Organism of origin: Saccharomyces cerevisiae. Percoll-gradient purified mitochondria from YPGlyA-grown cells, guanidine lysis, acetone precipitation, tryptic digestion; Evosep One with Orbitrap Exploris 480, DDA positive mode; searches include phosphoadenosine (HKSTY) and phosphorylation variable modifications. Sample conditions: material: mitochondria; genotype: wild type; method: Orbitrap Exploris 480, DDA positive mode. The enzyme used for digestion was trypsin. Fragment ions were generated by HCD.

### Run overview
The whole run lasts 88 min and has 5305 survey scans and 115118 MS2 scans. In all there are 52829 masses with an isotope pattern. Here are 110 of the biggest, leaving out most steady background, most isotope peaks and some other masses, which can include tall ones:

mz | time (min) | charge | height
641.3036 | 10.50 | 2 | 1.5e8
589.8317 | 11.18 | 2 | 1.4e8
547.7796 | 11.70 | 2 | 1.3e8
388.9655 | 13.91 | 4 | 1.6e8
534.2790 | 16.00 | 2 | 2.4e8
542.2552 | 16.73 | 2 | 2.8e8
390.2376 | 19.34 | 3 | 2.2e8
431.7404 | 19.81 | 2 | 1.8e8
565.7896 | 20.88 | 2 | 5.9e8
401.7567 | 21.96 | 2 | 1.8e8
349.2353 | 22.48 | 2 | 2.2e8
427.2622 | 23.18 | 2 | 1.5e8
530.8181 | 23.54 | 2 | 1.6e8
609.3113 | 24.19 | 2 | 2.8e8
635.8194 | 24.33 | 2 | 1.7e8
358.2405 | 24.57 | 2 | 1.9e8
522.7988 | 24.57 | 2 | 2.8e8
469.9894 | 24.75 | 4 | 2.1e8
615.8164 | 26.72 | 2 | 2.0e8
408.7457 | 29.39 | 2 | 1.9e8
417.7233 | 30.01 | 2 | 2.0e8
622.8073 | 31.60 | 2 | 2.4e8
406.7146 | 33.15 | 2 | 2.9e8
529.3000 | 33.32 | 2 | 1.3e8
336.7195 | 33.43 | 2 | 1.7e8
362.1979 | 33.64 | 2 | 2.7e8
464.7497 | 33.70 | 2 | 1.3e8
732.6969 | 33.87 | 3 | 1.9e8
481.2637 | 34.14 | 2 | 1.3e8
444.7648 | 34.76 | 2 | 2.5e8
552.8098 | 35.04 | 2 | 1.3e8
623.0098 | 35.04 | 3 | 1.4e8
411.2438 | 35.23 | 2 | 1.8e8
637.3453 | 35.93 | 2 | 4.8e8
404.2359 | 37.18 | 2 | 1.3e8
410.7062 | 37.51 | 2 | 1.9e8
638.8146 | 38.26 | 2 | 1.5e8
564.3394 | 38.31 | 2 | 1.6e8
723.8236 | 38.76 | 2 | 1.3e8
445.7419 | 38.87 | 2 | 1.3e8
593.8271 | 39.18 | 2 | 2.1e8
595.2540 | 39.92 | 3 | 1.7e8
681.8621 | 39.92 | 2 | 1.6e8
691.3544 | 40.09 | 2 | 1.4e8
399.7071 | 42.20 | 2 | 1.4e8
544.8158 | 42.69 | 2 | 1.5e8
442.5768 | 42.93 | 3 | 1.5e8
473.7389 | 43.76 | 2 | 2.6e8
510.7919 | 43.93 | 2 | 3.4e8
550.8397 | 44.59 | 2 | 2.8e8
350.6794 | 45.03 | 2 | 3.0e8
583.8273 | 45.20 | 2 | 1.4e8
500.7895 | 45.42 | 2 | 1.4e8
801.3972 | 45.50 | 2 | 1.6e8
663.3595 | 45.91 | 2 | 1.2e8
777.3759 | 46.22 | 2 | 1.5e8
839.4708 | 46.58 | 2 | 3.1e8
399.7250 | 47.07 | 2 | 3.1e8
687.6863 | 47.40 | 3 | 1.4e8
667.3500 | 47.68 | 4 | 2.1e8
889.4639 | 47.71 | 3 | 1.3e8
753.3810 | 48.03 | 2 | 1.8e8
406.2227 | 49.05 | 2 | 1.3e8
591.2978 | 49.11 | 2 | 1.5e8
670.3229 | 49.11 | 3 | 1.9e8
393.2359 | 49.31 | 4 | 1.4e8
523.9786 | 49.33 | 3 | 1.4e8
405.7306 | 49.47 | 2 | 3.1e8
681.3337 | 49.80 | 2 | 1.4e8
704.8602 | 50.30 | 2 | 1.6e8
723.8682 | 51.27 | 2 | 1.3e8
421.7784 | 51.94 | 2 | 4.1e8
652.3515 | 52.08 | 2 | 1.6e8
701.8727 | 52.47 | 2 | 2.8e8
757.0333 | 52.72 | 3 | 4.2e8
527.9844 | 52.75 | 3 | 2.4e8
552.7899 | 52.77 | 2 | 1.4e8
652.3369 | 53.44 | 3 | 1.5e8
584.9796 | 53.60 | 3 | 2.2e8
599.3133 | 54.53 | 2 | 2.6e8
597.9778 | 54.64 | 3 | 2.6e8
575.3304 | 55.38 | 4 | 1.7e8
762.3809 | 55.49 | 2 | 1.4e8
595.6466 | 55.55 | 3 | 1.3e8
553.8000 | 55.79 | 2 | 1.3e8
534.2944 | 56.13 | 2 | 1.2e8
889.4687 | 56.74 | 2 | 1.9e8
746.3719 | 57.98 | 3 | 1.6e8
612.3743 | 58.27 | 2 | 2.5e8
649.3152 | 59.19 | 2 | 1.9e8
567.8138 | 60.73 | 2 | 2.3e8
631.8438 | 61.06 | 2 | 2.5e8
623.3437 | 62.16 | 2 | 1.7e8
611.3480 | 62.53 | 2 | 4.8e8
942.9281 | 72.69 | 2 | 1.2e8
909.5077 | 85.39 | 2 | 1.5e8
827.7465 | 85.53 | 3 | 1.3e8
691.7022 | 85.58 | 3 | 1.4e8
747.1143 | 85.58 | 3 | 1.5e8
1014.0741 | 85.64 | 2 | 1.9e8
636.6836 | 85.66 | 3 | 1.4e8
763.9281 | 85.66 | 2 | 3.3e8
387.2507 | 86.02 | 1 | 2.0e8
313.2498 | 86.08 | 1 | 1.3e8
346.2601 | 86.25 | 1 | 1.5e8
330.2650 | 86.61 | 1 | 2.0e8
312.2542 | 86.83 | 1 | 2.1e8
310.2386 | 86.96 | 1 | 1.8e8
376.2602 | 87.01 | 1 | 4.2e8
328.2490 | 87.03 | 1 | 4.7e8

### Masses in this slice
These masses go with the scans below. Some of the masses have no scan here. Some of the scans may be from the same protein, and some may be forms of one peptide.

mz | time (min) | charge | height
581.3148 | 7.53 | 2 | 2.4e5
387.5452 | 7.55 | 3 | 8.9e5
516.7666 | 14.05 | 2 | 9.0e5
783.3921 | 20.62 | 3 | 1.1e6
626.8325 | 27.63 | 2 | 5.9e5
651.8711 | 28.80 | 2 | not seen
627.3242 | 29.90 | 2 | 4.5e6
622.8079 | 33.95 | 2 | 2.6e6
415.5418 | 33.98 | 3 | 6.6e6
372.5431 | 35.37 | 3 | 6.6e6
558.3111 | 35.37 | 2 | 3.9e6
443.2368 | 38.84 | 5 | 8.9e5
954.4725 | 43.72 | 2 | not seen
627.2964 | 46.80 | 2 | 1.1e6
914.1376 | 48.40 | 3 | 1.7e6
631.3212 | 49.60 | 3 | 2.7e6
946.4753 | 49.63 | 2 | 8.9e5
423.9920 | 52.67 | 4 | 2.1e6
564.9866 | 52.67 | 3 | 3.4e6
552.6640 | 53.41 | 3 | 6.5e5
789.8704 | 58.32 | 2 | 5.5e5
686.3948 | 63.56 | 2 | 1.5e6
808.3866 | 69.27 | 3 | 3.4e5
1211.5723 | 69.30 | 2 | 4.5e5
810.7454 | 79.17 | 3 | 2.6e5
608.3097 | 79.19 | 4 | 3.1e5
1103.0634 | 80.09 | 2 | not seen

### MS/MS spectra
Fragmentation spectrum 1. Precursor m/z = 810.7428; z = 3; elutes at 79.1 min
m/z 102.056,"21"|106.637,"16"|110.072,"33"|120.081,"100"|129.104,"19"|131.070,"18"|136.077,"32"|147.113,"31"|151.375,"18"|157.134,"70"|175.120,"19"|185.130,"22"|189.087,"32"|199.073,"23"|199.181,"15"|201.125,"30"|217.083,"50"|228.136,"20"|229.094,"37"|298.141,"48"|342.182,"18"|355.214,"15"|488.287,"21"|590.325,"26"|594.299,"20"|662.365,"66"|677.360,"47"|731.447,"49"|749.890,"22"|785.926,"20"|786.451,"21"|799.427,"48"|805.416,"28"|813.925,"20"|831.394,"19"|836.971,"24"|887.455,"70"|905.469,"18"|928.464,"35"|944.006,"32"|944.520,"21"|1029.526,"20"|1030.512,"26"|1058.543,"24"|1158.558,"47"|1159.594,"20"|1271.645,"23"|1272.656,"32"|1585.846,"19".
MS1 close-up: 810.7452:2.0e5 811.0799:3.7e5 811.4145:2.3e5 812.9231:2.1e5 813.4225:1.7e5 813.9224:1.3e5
Peak annotations: 147.11: y1 +K; 662.37: y5; 799.43: y6 +H; 928.46: y7 +E; 1029.53: y8 +T; 1158.56: y9 +E; 1271.65: y10 +L; 749.89: y12++ +NL; 813.93: y13++ +Q; 887.46: y14++ +F; 944.01: y15++ +I; 217.08: b2 +DT; 1159.59: b10; 1272.66: b11 +L; 129.10: y1-H2O; 805.42: y13-NH3++; 199.07: b2-H2O; 298.14: b3-H2O; 189.09: a2; 201.13: internal TV; 228.14: internal NI; 229.09: internal NN; 342.18: internal NNI; 102.06: immonium E; 110.07: immonium H; 120.08: immonium F
Assignment: DTVNNIFQNLLETEHPFDRK
Posterior probability: 0.99
Other possibilities: none close

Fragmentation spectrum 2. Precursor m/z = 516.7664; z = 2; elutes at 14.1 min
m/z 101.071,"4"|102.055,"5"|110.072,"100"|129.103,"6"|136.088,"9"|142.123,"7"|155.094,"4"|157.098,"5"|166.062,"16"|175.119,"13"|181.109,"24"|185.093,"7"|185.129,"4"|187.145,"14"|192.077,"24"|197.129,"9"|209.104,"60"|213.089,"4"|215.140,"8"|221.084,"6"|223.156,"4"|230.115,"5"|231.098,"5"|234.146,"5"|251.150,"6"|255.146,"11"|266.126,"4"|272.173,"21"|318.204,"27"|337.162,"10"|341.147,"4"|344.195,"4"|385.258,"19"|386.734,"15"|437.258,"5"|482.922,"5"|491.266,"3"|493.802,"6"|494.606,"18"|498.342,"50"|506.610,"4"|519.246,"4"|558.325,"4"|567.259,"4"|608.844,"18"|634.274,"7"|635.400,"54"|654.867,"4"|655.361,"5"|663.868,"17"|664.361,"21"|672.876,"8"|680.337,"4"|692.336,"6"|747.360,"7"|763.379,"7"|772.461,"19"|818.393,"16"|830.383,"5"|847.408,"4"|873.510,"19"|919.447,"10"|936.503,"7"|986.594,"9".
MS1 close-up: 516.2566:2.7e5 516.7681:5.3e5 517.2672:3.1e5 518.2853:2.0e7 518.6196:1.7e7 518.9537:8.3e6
Peak annotations: 519.25: y4; 634.27: y5 +D; 747.36: y6 +L; 818.39: y7 +A; 919.45: y8 +T; 215.14: b2 +IT; 129.10: y1-H2O; 197.13: b2-H2O; 187.15: a2; 101.07: immonium Q; 102.06: immonium E
Assignment: ITALDEQDK
Posterior probability: 0.90
Other possibilities: none close

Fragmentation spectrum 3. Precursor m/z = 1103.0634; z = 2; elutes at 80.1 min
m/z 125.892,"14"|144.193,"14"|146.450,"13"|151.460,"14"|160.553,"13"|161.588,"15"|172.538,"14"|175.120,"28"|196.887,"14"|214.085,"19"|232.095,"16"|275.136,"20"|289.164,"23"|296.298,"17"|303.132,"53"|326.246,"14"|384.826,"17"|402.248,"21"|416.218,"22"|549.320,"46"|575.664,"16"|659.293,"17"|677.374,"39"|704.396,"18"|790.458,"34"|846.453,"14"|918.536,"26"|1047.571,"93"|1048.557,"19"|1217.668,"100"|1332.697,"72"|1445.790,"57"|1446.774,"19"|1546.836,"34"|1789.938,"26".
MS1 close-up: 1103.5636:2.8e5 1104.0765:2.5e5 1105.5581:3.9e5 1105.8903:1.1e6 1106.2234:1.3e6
Peak annotations: 175.12: y1 +R; 289.16: y2 +N; 402.25: y3 +I; 549.32: y4 +F; 677.37: y5 +Q; 790.46: y6 +L; 918.54: y7 +Q; 1047.57: y8 +E; 1217.67: y10 +GI; 1332.70: y11 +N(+0.98); 1445.79: y12 +L; 1546.84: y13 +T; 1789.94: y15 +NE; 232.10: b3 +SSG; 303.13: b4 +A; 416.22: b5 +I; 659.29: b7 +NE; 214.09: b3-H2O; 275.14: a4
Assignment: SSGAINETLN(+0.98)GIEQLQFINR
Posterior probability: 0.99
Other possibilities: none close

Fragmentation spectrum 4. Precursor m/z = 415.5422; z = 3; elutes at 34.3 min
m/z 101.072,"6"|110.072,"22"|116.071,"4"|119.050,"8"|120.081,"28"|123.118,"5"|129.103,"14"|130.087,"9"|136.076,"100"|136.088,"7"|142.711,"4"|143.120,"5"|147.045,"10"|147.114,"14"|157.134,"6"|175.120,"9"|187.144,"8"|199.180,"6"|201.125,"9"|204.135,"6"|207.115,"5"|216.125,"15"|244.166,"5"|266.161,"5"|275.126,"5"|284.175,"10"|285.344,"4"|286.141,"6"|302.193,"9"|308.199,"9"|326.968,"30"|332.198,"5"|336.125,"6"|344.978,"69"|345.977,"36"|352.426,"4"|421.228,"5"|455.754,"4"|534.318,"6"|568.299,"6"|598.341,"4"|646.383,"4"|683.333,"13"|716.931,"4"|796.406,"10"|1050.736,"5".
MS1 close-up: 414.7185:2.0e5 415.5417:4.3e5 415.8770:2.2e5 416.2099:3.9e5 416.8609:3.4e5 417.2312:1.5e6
Peak annotations: 147.11: y1 +K; 284.18: y2 +H; 421.23: y3 +H; 568.30: y4 +F; 683.33: y5 +D; 796.41: y6 +L; 336.13: b3 +YGD; 129.10: y1-H2O; 130.09: y1-NH3; 266.16: y2-H2O; 286.14: internal GDL; 110.07: immonium H; 120.08: immonium F; 136.08: immonium Y
Assignment: YGDLLDFHHK
Posterior probability: 0.99
Other possibilities: none close

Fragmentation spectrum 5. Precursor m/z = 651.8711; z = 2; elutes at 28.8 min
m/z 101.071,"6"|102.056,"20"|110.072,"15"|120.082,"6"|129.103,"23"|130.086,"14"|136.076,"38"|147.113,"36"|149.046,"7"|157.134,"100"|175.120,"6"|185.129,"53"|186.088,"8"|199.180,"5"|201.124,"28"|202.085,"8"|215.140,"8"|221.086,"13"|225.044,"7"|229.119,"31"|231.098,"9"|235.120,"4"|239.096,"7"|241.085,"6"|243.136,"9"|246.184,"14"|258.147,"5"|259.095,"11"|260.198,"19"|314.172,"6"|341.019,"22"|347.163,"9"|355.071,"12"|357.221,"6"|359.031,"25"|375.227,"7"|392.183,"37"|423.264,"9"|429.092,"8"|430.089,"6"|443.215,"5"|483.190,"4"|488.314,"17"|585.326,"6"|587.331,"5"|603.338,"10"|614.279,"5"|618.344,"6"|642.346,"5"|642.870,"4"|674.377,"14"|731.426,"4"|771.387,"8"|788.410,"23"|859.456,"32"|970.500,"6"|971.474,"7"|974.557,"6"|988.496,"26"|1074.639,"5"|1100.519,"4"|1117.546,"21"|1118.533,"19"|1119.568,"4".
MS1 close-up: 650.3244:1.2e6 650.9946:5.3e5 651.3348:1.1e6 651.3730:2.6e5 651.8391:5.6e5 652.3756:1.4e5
Peak annotations: 147.11: y1 +K; 618.34: y5; 731.43: y6 +L; 974.56: y8 +DK; 229.12: b2 +EV; 443.22: b4 +VD; 129.10: y1-H2O; 130.09: y1-NH3; 258.15: y2-NH3; 102.06: a1; 201.12: a2; 101.07: immonium Q
Assignment: EVVDKLTELQK selected as M+1
Posterior probability: 0.85
Other possibilities: none close

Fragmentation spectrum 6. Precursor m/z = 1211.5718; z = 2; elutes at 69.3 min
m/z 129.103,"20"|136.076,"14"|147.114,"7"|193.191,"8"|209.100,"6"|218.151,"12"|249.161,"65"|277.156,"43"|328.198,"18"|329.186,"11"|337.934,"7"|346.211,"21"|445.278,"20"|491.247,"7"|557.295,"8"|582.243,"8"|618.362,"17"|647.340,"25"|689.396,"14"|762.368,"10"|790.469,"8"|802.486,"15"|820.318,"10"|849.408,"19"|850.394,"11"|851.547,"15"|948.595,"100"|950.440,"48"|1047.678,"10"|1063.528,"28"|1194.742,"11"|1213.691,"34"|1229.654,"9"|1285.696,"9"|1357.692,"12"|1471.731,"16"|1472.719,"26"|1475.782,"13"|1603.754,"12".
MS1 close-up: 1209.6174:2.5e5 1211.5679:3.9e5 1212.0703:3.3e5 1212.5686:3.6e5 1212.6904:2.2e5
Peak annotations: 147.11: y1 +K; 218.15: y2 +A; 346.21: y3 +Q; 445.28: y4 +V; 647.34: y6 +SD; 762.37: y7 +D; 849.41: y8 +S; 950.44: y9 +T; 1063.53: y10 +I; 1357.69: y12 +FF; 1471.73: y13 +N; 277.16: b2 +YI; 491.25: b4 +VD; 1472.72: b12; 129.10: y1-H2O; 328.20: y3-H2O; 329.19: y3-NH3; 850.39: y15-NH3++; 249.16: a2; 136.08: immonium Y
Assignment: YIVDTNNMNFFITSDSDVQAK
Posterior probability: 0.99
Other possibilities: none close

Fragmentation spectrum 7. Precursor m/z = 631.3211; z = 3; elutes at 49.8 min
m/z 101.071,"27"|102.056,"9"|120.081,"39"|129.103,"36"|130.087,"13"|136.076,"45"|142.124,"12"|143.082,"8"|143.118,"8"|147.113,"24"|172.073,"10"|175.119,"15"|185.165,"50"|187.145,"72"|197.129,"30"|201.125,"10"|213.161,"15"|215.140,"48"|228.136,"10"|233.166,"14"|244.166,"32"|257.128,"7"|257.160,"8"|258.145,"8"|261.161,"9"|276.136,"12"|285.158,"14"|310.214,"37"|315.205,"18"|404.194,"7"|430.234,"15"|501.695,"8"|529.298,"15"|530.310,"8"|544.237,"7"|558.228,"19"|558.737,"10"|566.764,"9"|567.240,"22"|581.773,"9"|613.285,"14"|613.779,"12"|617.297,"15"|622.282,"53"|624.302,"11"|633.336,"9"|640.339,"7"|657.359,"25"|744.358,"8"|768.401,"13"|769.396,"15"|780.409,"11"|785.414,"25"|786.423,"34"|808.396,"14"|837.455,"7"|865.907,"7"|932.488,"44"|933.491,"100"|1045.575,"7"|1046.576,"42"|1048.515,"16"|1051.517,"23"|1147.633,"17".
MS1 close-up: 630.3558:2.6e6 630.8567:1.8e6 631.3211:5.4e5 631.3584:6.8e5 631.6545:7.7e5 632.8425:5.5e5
Peak annotations: 147.11: y1 +K; 213.16: b2 +VL; 129.10: y1-H2O; 130.09: y1-NH3; 257.16: y2-H2O; 258.15: y2-NH3; 185.17: a2; 101.07: immonium Q; 136.08: immonium Y
Assignment: VLGNLLMDGHSSVMYQK
Posterior probability: 0.60
Other possibilities: none close
Likely also present: LTIFQQVDAPK, charge 2, m/z 630.35; its peaks: 215.14: b2; 244.17: y2; 315.21: y3; 529.30: y5; 657.36: y6; 785.41: y7; 932.49: y8

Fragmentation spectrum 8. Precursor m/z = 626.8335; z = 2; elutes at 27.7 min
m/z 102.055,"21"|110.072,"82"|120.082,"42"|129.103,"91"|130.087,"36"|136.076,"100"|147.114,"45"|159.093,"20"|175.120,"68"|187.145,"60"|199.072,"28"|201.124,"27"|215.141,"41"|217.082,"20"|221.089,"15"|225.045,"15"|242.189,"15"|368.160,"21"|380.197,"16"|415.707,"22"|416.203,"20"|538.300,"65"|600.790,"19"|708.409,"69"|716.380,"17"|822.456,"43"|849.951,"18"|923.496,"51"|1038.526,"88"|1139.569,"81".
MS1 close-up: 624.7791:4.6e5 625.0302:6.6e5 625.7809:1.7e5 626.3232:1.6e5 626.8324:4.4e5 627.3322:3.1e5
Peak annotations: 175.12: y1 +R; 538.30: y4 +TYV; 708.41: y6 +GI; 822.46: y7 +N; 923.50: y8 +T; 1038.53: y9 +D; 1139.57: y10 +T; 215.14: b2 +IT; 187.15: a2; 199.07: internal TD-H2O; 217.08: internal TD; 136.08: immonium Y
Assignment: ITDTNGITYVR
Posterior probability: 0.99
Other possibilities: none close

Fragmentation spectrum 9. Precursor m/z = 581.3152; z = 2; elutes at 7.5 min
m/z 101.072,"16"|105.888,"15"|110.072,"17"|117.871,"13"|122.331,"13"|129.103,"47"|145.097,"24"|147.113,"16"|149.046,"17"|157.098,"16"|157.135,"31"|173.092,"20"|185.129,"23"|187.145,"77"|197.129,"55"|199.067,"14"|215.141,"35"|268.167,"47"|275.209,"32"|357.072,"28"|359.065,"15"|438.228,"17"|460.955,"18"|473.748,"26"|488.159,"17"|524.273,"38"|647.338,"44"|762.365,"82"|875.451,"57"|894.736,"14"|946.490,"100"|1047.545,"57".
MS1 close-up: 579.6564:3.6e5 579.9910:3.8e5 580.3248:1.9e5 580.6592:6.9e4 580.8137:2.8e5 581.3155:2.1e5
Peak annotations: 147.11: y1 +K; 275.21: y2 +K; 647.34: y5 +EQD; 762.37: y6 +D; 875.45: y7 +L; 438.23: y7++; 946.49: y8 +A; 473.75: y8++; 1047.55: y9 +T; 524.27: y9++; 215.14: b2 +IT; 129.10: y1-H2O; 197.13: b2-H2O; 268.17: b3-H2O; 187.15: a2; 145.10: internal TA-CO; 157.14: internal AL-CO; 173.09: internal TA; 185.13: internal AL; 101.07: immonium Q
Assignment: ITALDEQDKK selected as M+1
Posterior probability: 0.99
Other possibilities: none close

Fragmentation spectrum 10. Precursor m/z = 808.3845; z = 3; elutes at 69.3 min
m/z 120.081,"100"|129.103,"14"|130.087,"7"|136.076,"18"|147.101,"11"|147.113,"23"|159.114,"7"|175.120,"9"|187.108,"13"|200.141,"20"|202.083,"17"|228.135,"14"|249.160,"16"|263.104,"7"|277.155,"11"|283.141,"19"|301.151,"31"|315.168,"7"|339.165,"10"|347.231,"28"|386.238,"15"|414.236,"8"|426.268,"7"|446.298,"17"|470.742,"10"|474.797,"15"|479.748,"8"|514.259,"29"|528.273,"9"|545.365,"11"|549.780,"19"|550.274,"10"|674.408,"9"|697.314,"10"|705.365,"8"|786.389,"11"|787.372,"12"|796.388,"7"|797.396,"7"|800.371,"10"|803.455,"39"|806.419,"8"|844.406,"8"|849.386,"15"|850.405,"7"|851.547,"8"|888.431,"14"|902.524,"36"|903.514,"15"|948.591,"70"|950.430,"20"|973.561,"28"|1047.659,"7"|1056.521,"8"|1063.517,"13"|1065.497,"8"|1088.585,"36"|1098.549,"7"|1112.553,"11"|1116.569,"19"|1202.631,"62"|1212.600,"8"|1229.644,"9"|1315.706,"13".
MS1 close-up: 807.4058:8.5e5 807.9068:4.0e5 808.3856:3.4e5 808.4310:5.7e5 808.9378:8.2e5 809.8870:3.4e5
Peak annotations: 147.11: y1 +K; 849.39: y8; 950.43: y9 +T; 1063.52: y10 +I; 277.16: b2 +YI; 129.10: y1-H2O; 130.09: y1-NH3; 315.17: y6-H2O++; 249.16: a2; 120.08: immonium F; 136.08: immonium Y
Assignment: YIVDTNNMNFFITSDSDVQAK selected as M+1
Posterior probability: 0.80
Other possibilities: none close

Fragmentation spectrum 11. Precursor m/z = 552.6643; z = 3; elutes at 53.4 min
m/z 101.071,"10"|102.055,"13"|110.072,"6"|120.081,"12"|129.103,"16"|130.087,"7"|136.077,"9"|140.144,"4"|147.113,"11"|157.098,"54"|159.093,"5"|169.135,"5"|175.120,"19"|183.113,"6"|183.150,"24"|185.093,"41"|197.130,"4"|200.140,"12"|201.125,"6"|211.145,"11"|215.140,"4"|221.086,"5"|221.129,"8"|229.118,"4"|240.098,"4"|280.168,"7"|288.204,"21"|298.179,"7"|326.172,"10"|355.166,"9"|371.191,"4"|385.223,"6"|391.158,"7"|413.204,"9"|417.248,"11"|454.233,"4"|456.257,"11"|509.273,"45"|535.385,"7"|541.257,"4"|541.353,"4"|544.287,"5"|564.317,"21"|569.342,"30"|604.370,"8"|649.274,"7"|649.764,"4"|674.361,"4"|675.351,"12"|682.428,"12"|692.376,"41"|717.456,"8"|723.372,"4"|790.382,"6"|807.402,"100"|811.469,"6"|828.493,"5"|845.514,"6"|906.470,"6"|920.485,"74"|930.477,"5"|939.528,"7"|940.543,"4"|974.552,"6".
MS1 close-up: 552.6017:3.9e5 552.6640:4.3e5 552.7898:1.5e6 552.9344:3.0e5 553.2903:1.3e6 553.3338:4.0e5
Peak annotations: 147.11: y1 +K; 604.37: y5; 717.46: y6 +L; 845.51: y7 +Q; 974.55: y8 +E; 385.22: b3 +RID; 456.26: b4 +A; 569.34: b5 +I; 682.43: b6 +I; 811.47: b7 +E; 939.53: b8 +Q; 129.10: y1-H2O; 130.09: y1-NH3; 828.49: y7-NH3; 101.07: immonium Q; 102.06: immonium E
Assignment: RIDAIIEQLELSKK
Posterior probability: 0.90
Other possibilities: none close

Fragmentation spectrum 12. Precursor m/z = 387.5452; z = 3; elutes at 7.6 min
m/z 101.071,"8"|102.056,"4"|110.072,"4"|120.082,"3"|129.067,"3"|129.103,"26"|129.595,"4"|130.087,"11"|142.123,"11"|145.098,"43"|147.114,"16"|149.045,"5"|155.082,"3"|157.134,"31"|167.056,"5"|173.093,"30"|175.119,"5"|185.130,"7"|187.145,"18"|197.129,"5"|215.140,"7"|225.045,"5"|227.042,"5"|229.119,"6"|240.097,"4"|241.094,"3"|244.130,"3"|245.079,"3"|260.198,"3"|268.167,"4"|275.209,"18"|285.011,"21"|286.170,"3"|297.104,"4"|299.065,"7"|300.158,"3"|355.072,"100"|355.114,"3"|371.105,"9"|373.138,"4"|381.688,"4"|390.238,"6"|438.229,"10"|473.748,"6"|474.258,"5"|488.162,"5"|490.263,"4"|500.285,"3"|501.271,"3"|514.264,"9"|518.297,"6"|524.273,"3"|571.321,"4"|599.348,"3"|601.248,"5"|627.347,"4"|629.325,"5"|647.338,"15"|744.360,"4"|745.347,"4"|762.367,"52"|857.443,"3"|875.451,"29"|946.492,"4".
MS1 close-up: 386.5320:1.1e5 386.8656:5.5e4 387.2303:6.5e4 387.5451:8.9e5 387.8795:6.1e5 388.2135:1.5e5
Relative to scan 2, the neutral mass is about 128.10 Da heavier. Shared peaks include scan 2's b2. Moved by the same mass: scan 2's y4 to 647.34 (y5 here), y5 to 762.37 (y6 here), y6 to 875.45 (y7 here), y7 to 946.49 (y8 here).
Peak annotations: 147.11: y1 +K; 275.21: y2 +K; 390.24: y3 +D; 518.30: y4 +Q; 647.34: y5 +E; 762.37: y6 +D; 381.69: y6++; 875.45: y7 +L; 438.23: y7++; 946.49: y8 +A; 473.75: y8++; 524.27: y9++ +T; 215.14: b2 +IT; 129.10: y1-H2O; 130.09: y1-NH3; 129.60: y2-NH3++; 500.29: y4-H2O; 501.27: y4-NH3; 629.33: y5-H2O; 744.36: y6-H2O; 745.35: y6-NH3; 857.44: y7-H2O; 197.13: b2-H2O; 268.17: b3-H2O; 187.15: a2; 300.16: internal ALD; 373.14: internal DEQ; 488.16: internal DEQD; 101.07: immonium Q; 102.06: immonium E
Assignment: ITALDEQDKK
Posterior probability: 0.99
Other possibilities: none close

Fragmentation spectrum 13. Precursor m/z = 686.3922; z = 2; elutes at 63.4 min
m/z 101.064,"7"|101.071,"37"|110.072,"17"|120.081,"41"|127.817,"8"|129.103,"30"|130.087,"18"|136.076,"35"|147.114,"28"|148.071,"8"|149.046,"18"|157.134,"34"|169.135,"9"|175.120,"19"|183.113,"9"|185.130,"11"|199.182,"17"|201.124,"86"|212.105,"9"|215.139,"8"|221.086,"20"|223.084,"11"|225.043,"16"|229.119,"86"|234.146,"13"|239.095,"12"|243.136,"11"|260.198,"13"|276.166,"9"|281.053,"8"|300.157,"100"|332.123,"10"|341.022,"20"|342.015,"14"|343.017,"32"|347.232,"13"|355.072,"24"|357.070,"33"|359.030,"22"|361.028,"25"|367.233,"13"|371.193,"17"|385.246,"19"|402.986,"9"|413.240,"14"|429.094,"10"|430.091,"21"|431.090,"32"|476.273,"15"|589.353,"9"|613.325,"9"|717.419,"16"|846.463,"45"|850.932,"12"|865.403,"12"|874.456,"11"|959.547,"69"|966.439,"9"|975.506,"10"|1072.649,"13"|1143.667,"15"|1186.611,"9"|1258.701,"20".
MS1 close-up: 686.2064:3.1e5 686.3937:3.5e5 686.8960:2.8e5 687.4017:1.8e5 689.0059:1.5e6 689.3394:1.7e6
Peak annotations: 147.11: y1 +K; 234.15: y2 +S; 347.23: y3 +L; 476.27: y4 +E; 589.35: y5 +L; 717.42: y6 +Q; 846.46: y7 +E; 959.55: y8 +I; 1143.67: y10 +AI; 1258.70: y11 +D; 229.12: b2 +ID; 300.16: b3 +A; 413.24: b4 +I; 129.10: y1-H2O; 130.09: y1-NH3; 201.12: a2; 385.25: a4; 157.13: internal AI-CO; 185.13: internal AI; 215.14: internal IE-CO; 243.14: internal IE; 371.19: internal IEQ; 101.07: immonium Q
Assignment: IDAIIEQLELSK
Posterior probability: 0.99
Other possibilities: none close

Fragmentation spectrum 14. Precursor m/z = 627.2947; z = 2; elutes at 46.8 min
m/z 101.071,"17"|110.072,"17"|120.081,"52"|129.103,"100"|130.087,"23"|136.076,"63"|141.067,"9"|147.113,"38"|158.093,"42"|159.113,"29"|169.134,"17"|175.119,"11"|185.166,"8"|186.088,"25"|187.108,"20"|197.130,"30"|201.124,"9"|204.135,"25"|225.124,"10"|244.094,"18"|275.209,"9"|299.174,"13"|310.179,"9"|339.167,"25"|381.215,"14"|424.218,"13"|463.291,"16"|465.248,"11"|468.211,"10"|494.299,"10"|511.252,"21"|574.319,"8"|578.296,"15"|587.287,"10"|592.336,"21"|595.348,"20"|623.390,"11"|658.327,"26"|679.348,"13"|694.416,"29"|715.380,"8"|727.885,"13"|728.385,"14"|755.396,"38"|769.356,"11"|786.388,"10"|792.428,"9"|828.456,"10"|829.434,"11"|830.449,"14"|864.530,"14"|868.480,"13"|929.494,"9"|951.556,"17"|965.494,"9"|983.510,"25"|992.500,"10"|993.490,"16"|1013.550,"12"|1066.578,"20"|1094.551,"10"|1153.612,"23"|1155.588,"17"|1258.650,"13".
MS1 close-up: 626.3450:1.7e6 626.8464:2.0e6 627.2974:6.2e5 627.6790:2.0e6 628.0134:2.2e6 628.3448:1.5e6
Peak annotations: 147.11: y1 +K; 204.14: y2 +G; 424.22: y4 +GY; 511.25: y5 +S; 658.33: y6 +F; 786.39: y7 +Q; 225.12: b2 +(-17.03)-QL; 339.17: b3 +N; 468.21: b4 +E; 129.10: y1-H2O; 130.09: y1-NH3; 187.11: y2-NH3; 769.36: y7-NH3; 197.13: a2; 101.07: immonium Q; 120.08: immonium F; 136.08: immonium Y
Assignment: (-17.03)-QLNEQFSGYGK
Posterior probability: 0.99
Other possibilities: none close

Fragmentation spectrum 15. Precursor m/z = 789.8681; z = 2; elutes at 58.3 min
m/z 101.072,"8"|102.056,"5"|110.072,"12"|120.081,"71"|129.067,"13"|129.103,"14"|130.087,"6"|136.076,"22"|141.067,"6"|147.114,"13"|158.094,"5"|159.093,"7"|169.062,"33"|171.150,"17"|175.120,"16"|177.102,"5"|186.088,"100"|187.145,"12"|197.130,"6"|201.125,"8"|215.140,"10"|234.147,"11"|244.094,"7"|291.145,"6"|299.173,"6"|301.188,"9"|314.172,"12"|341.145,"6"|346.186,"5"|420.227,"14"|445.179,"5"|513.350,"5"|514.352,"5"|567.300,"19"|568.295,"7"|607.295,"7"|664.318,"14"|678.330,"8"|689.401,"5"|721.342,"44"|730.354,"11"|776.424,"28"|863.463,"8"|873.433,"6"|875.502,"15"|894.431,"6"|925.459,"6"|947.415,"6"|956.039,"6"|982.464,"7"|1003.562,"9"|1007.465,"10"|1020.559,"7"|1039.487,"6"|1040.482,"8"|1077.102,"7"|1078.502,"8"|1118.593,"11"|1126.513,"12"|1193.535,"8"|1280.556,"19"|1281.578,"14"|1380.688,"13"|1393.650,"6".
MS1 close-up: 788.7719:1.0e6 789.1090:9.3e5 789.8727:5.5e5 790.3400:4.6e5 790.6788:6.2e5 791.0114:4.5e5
Peak annotations: 147.11: y1 +K; 234.15: y2 +S; 420.23: y3 +W; 567.30: y4 +F; 730.35: y5 +Y; 1007.47: y7 +NY; 1078.50: y8 +A; 1193.54: y9 +N(+0.98); 1280.56: y10 +S; 1393.65: y11 +I; 186.09: b2 +GQ; 299.17: b3 +I; 129.10: y1-H2O; 130.09: y1-NH3; 169.06: b2-NH3; 158.09: a2; 201.13: internal IS; 101.07: immonium Q; 120.08: immonium F; 136.08: immonium Y; 159.09: immonium W
Assignment: GQISN(+0.98)ANYYFWSK
Posterior probability: 0.99
Other possibilities: none close

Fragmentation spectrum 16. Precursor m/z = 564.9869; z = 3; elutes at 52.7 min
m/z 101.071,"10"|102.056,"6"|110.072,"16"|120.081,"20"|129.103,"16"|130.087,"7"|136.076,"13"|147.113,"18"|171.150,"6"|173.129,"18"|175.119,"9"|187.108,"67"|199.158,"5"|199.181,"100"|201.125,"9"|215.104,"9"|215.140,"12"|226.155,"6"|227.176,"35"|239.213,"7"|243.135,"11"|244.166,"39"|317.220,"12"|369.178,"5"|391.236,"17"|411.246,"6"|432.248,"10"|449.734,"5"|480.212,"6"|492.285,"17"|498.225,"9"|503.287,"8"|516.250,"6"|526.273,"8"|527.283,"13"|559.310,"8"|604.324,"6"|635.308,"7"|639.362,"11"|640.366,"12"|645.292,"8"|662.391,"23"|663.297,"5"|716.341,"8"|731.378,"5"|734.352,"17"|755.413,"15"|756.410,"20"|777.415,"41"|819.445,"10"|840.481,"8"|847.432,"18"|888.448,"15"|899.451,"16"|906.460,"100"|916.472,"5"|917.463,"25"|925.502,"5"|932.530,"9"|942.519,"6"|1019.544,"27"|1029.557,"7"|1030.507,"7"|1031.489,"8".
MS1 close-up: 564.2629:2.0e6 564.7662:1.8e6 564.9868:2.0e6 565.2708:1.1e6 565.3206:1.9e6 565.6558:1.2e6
Peak annotations: 175.12: y1 +R; 411.25: y3 +VH; 526.27: y4 +D; 639.36: y5 +L; 527.28: b4; 640.37: b5 +L; 755.41: b6 +D; 559.31: p-NH3+++; 101.07: immonium Q; 102.06: immonium E; 110.07: immonium H
Assignment: REQLLDVSLLDVHR
Posterior probability: 0.90
Other possibilities: none close

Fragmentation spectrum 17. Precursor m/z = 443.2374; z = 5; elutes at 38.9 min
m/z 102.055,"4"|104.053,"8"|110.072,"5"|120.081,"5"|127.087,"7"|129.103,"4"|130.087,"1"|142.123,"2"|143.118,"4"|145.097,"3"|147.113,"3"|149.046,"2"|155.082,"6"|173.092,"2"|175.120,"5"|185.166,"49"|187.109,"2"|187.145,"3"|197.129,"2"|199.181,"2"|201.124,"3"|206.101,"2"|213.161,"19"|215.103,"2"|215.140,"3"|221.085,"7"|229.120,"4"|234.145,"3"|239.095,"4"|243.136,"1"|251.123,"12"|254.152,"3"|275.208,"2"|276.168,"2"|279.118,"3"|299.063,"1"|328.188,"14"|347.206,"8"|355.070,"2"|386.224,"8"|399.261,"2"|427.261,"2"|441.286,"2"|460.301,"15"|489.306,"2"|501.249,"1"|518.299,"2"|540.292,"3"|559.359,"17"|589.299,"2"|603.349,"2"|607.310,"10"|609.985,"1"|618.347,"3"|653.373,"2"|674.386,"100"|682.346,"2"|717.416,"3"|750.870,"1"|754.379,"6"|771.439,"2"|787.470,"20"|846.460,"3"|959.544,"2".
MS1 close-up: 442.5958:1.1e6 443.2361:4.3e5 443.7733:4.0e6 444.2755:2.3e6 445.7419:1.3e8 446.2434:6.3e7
Peak annotations: 175.12: y1 +R; 540.29: y4 +HID; 653.37: y5 +L; 682.35: y12++; 750.87: y13++ +H; 215.14: b2 +LT; 197.13: b2-H2O; 187.15: a2; 102.06: immonium E; 110.07: immonium H
Assignment: LTAVDLVHSQTGAEHLHIDR
Posterior probability: 0.90
Other possibilities: none close
Likely also present: VLDVLATR, charge 2, m/z 443.77; its peaks: 213.16: b2; 276.17: y2; 328.19: b3; 347.21: y3; 559.36: y5; 674.39: y6; 787.47: y7

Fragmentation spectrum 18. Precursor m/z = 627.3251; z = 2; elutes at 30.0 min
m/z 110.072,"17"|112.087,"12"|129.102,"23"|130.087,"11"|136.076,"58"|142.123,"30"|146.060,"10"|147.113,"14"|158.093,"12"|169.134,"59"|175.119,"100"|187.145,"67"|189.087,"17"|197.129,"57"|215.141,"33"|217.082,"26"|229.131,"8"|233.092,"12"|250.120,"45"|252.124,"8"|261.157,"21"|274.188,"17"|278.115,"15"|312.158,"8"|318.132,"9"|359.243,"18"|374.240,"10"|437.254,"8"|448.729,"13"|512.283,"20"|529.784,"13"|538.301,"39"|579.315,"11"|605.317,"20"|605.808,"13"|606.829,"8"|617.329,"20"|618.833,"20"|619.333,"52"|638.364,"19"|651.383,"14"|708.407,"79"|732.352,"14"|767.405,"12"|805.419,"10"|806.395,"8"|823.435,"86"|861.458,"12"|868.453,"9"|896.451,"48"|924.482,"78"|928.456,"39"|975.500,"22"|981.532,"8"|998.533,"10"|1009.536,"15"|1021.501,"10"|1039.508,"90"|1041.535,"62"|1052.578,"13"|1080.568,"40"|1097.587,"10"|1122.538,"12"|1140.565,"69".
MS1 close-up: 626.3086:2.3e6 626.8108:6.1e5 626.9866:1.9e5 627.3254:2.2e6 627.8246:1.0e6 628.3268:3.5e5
Against scan 8, this peptide measures about 0.98 Da heavier. Recurring here: that scan's b2, y1, y4 and y6. Shifted by that mass: scan 8's y7 to 823.44, y8 to 924.48, y9 to 1039.51, y10 to 1140.57.
Peak annotations: 175.12: y1 +R; 274.19: y2 +V; 437.25: y3 +Y; 538.30: y4 +T; 651.38: y5 +I; 708.41: y6 +G; 823.44: y7 +N(+0.98); 924.48: y8 +T; 1039.51: y9 +D; 1140.57: y10 +T; 215.14: b2 +IT; 158.09: y1-NH3; 805.42: y7-H2O; 1021.50: y9-H2O; 1122.54: y10-H2O; 197.13: b2-H2O; 312.16: b3-H2O; 187.15: a2; 189.09: internal TD-CO; 217.08: internal TD; 318.13: internal TDT; 112.09: immonium R-NH3; 136.08: immonium Y
Assignment: ITDTN(+0.98)GITYVR
Posterior probability: 0.99
Other possibilities: none close

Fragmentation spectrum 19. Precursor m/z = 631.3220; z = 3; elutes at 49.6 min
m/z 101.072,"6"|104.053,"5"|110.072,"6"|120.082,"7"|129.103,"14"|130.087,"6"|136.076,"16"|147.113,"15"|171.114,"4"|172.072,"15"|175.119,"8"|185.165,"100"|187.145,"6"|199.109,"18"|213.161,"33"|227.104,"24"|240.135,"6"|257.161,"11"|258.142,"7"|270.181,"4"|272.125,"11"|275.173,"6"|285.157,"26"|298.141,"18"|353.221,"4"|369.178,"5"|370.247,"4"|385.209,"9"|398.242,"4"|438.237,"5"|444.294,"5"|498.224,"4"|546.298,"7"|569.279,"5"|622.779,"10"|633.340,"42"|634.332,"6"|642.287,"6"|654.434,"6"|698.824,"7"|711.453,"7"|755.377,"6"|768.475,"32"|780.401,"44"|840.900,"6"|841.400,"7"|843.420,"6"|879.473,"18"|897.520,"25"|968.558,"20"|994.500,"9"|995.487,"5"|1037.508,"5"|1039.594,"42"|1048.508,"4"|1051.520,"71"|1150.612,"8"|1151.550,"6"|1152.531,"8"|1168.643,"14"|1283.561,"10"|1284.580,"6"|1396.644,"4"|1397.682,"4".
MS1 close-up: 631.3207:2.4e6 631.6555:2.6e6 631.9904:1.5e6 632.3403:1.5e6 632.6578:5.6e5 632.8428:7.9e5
Peak annotations: 147.11: y1 +K; 275.17: y2 +Q; 438.24: y3 +Y; 569.28: y4 +M; 755.38: y6 +SV; 213.16: b2 +VL; 270.18: b3 +G; 129.10: y1-H2O; 130.09: y1-NH3; 257.16: y2-H2O; 258.14: y2-NH3; 185.17: a2; 285.16: internal LGN; 398.24: internal LGNL; 101.07: immonium Q; 104.05: immonium M; 110.07: immonium H; 136.08: immonium Y
Assignment: VLGNLLMDGHSSVMYQK
Posterior probability: 0.90
Other possibilities: none close

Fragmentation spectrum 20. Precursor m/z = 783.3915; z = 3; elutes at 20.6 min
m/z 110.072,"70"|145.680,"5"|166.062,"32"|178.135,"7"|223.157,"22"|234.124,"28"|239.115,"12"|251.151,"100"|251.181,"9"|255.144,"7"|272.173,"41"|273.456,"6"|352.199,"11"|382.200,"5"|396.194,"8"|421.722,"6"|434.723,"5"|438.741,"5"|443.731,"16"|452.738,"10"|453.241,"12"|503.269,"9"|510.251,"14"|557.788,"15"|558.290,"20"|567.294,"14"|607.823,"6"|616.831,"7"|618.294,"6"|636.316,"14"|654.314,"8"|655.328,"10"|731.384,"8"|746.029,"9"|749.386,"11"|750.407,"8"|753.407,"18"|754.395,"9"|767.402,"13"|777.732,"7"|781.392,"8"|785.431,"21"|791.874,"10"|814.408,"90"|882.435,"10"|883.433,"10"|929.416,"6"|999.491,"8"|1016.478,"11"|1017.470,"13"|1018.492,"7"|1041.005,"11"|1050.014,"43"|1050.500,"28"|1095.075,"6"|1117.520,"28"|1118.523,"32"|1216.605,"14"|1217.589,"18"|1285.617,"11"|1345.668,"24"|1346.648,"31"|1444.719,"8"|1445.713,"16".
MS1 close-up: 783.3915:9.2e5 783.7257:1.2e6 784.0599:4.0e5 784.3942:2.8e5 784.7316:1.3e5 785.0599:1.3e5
Peak annotations: 272.17: y2 +PR; 814.41: y7; 1016.48: y9 +SD; 1117.52: y10 +T; 1444.72: y13 +VEV; 251.15: b2 +LH; 352.20: b3 +T; 767.40: b8; 452.74: b9++ +H; 255.14: y2-NH3; 1041.01: y20-NH3++; 749.39: b8-H2O; 443.73: b9-H2O++; 557.79: b11-H2O++; 223.16: a2; 239.12: internal HT; 110.07: immonium H; 558.29: b11-H2O++ iso1; 1118.52: y10 iso1
Assignment: LHTGGISTHVEVTSDPNTTEPR
Posterior probability: 0.90
Other possibilities: none close

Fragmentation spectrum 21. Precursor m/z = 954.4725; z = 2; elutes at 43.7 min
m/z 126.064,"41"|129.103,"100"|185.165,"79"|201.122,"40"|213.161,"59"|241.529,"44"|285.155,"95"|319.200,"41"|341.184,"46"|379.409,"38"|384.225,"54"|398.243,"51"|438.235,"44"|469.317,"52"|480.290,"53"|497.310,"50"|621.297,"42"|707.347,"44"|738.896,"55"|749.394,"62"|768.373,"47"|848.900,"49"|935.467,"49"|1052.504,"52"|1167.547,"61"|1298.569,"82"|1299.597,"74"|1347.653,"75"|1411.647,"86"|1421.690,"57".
Peak annotations: 438.24: y3 +YQK; 1052.50: y9; 1298.57: y11 +MD; 1411.65: y12 +L; 213.16: b2 +VL; 384.23: b4 +GN; 497.31: b5 +L; 129.10: y1-H2O; 480.29: b5-NH3; 185.17: a2; 469.32: a5; 285.16: internal LGN; 398.24: internal LGNL
Assignment: VLGNLLMDGHSSVM(+15.99)YQK
Posterior probability: 0.85
Other possibilities: none close

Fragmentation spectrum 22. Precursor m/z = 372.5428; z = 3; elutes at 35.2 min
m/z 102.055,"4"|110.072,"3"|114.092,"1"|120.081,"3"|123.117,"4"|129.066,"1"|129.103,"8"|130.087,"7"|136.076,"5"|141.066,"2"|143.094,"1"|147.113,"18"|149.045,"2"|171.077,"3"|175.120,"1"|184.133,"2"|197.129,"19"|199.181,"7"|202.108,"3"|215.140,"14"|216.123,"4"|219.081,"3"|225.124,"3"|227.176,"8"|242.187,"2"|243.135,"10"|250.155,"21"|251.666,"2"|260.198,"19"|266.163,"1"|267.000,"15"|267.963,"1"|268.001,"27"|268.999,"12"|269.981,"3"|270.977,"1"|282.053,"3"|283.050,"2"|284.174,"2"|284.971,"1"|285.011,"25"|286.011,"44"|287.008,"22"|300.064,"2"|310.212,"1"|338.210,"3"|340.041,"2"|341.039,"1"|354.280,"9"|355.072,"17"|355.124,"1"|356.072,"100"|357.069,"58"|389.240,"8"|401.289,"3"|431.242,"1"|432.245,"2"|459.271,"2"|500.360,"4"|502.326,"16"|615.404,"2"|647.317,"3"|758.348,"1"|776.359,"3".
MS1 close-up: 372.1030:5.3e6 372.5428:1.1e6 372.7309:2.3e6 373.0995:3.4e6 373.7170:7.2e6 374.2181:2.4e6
Peak annotations: 147.11: y1 +K; 284.17: y2 +H; 431.24: y3 +F; 216.12: y3++; 647.32: y5 +TD; 776.36: y6 +E; 227.18: b2 +IL; 129.10: y1-H2O; 130.09: y1-NH3; 266.16: y2-H2O; 758.35: y6-H2O; 199.18: a2; 102.06: immonium E; 110.07: immonium H; 120.08: immonium F
Assignment: ILLETDFHK
Posterior probability: 0.90
Other possibilities: none close

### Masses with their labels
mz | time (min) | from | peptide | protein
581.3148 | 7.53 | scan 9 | ITALDEQDKK selected as M+1 | CYM1
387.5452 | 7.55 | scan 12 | ITALDEQDKK | CYM1
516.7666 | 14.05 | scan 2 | ITALDEQDK | CYM1
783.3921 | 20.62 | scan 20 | LHTGGISTHVEVTSDPNTTEPR | CYM1
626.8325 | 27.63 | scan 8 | ITDTNGITYVR | CYM1
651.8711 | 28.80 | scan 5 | EVVDKLTELQK selected as M+1 | CYM1
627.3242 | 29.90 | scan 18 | ITDTN(+0.98)GITYVR | CYM1
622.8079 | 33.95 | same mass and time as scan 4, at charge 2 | YGDLLDFHHK | CYM1
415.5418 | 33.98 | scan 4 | YGDLLDFHHK | CYM1
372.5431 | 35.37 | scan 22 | ILLETDFHK | CYM1
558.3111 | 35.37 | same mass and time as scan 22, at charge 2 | ILLETDFHK | CYM1
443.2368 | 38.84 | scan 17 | LTAVDLVHSQTGAEHLHIDR | CYM1
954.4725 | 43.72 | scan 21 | VLGNLLMDGHSSVM(+15.99)YQK | CYM1
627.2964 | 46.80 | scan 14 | (-17.03)-QLNEQFSGYGK | CYM1
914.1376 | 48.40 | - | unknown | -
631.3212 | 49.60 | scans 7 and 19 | VLGNLLMDGHSSVMYQK | CYM1
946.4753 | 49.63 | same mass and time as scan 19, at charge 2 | VLGNLLMDGHSSVMYQK | CYM1
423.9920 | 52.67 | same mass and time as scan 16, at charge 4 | REQLLDVSLLDVHR | CYM1
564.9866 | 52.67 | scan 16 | REQLLDVSLLDVHR | CYM1
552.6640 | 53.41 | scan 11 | RIDAIIEQLELSKK | CYM1
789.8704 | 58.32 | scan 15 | GQISN(+0.98)ANYYFWSK | CYM1
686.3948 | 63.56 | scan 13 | IDAIIEQLELSK | CYM1
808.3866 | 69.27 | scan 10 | YIVDTNNMNFFITSDSDVQAK selected as M+1 (uncertain) | CYM1, if the peptide is right
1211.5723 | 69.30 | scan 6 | YIVDTNNMNFFITSDSDVQAK | CYM1
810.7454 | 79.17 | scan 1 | DTVNNIFQNLLETEHPFDRK | CYM1
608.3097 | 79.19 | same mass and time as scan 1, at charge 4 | DTVNNIFQNLLETEHPFDRK | CYM1
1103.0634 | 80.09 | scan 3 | SSGAINETLN(+0.98)GIEQLQFINR | CYM1

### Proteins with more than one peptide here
- Scans 1, 2, 3, 4, 5, 6, 8, 9, 11, 12, 13, 14, 15, 16, 17, 18, 19, 20, 21 and 22: 17 peptides of Presequence protease, mitochondrial (CYM1, P32898). These scans cover residues 42-61, 188-200, 224-233, 256-266, 323-339, 379-412, 501-510, 559-569, 612-633, 657-665, 703-722, 736-767 and 942-955 of its 989 residues. Scans 7 and 10 may belong here too.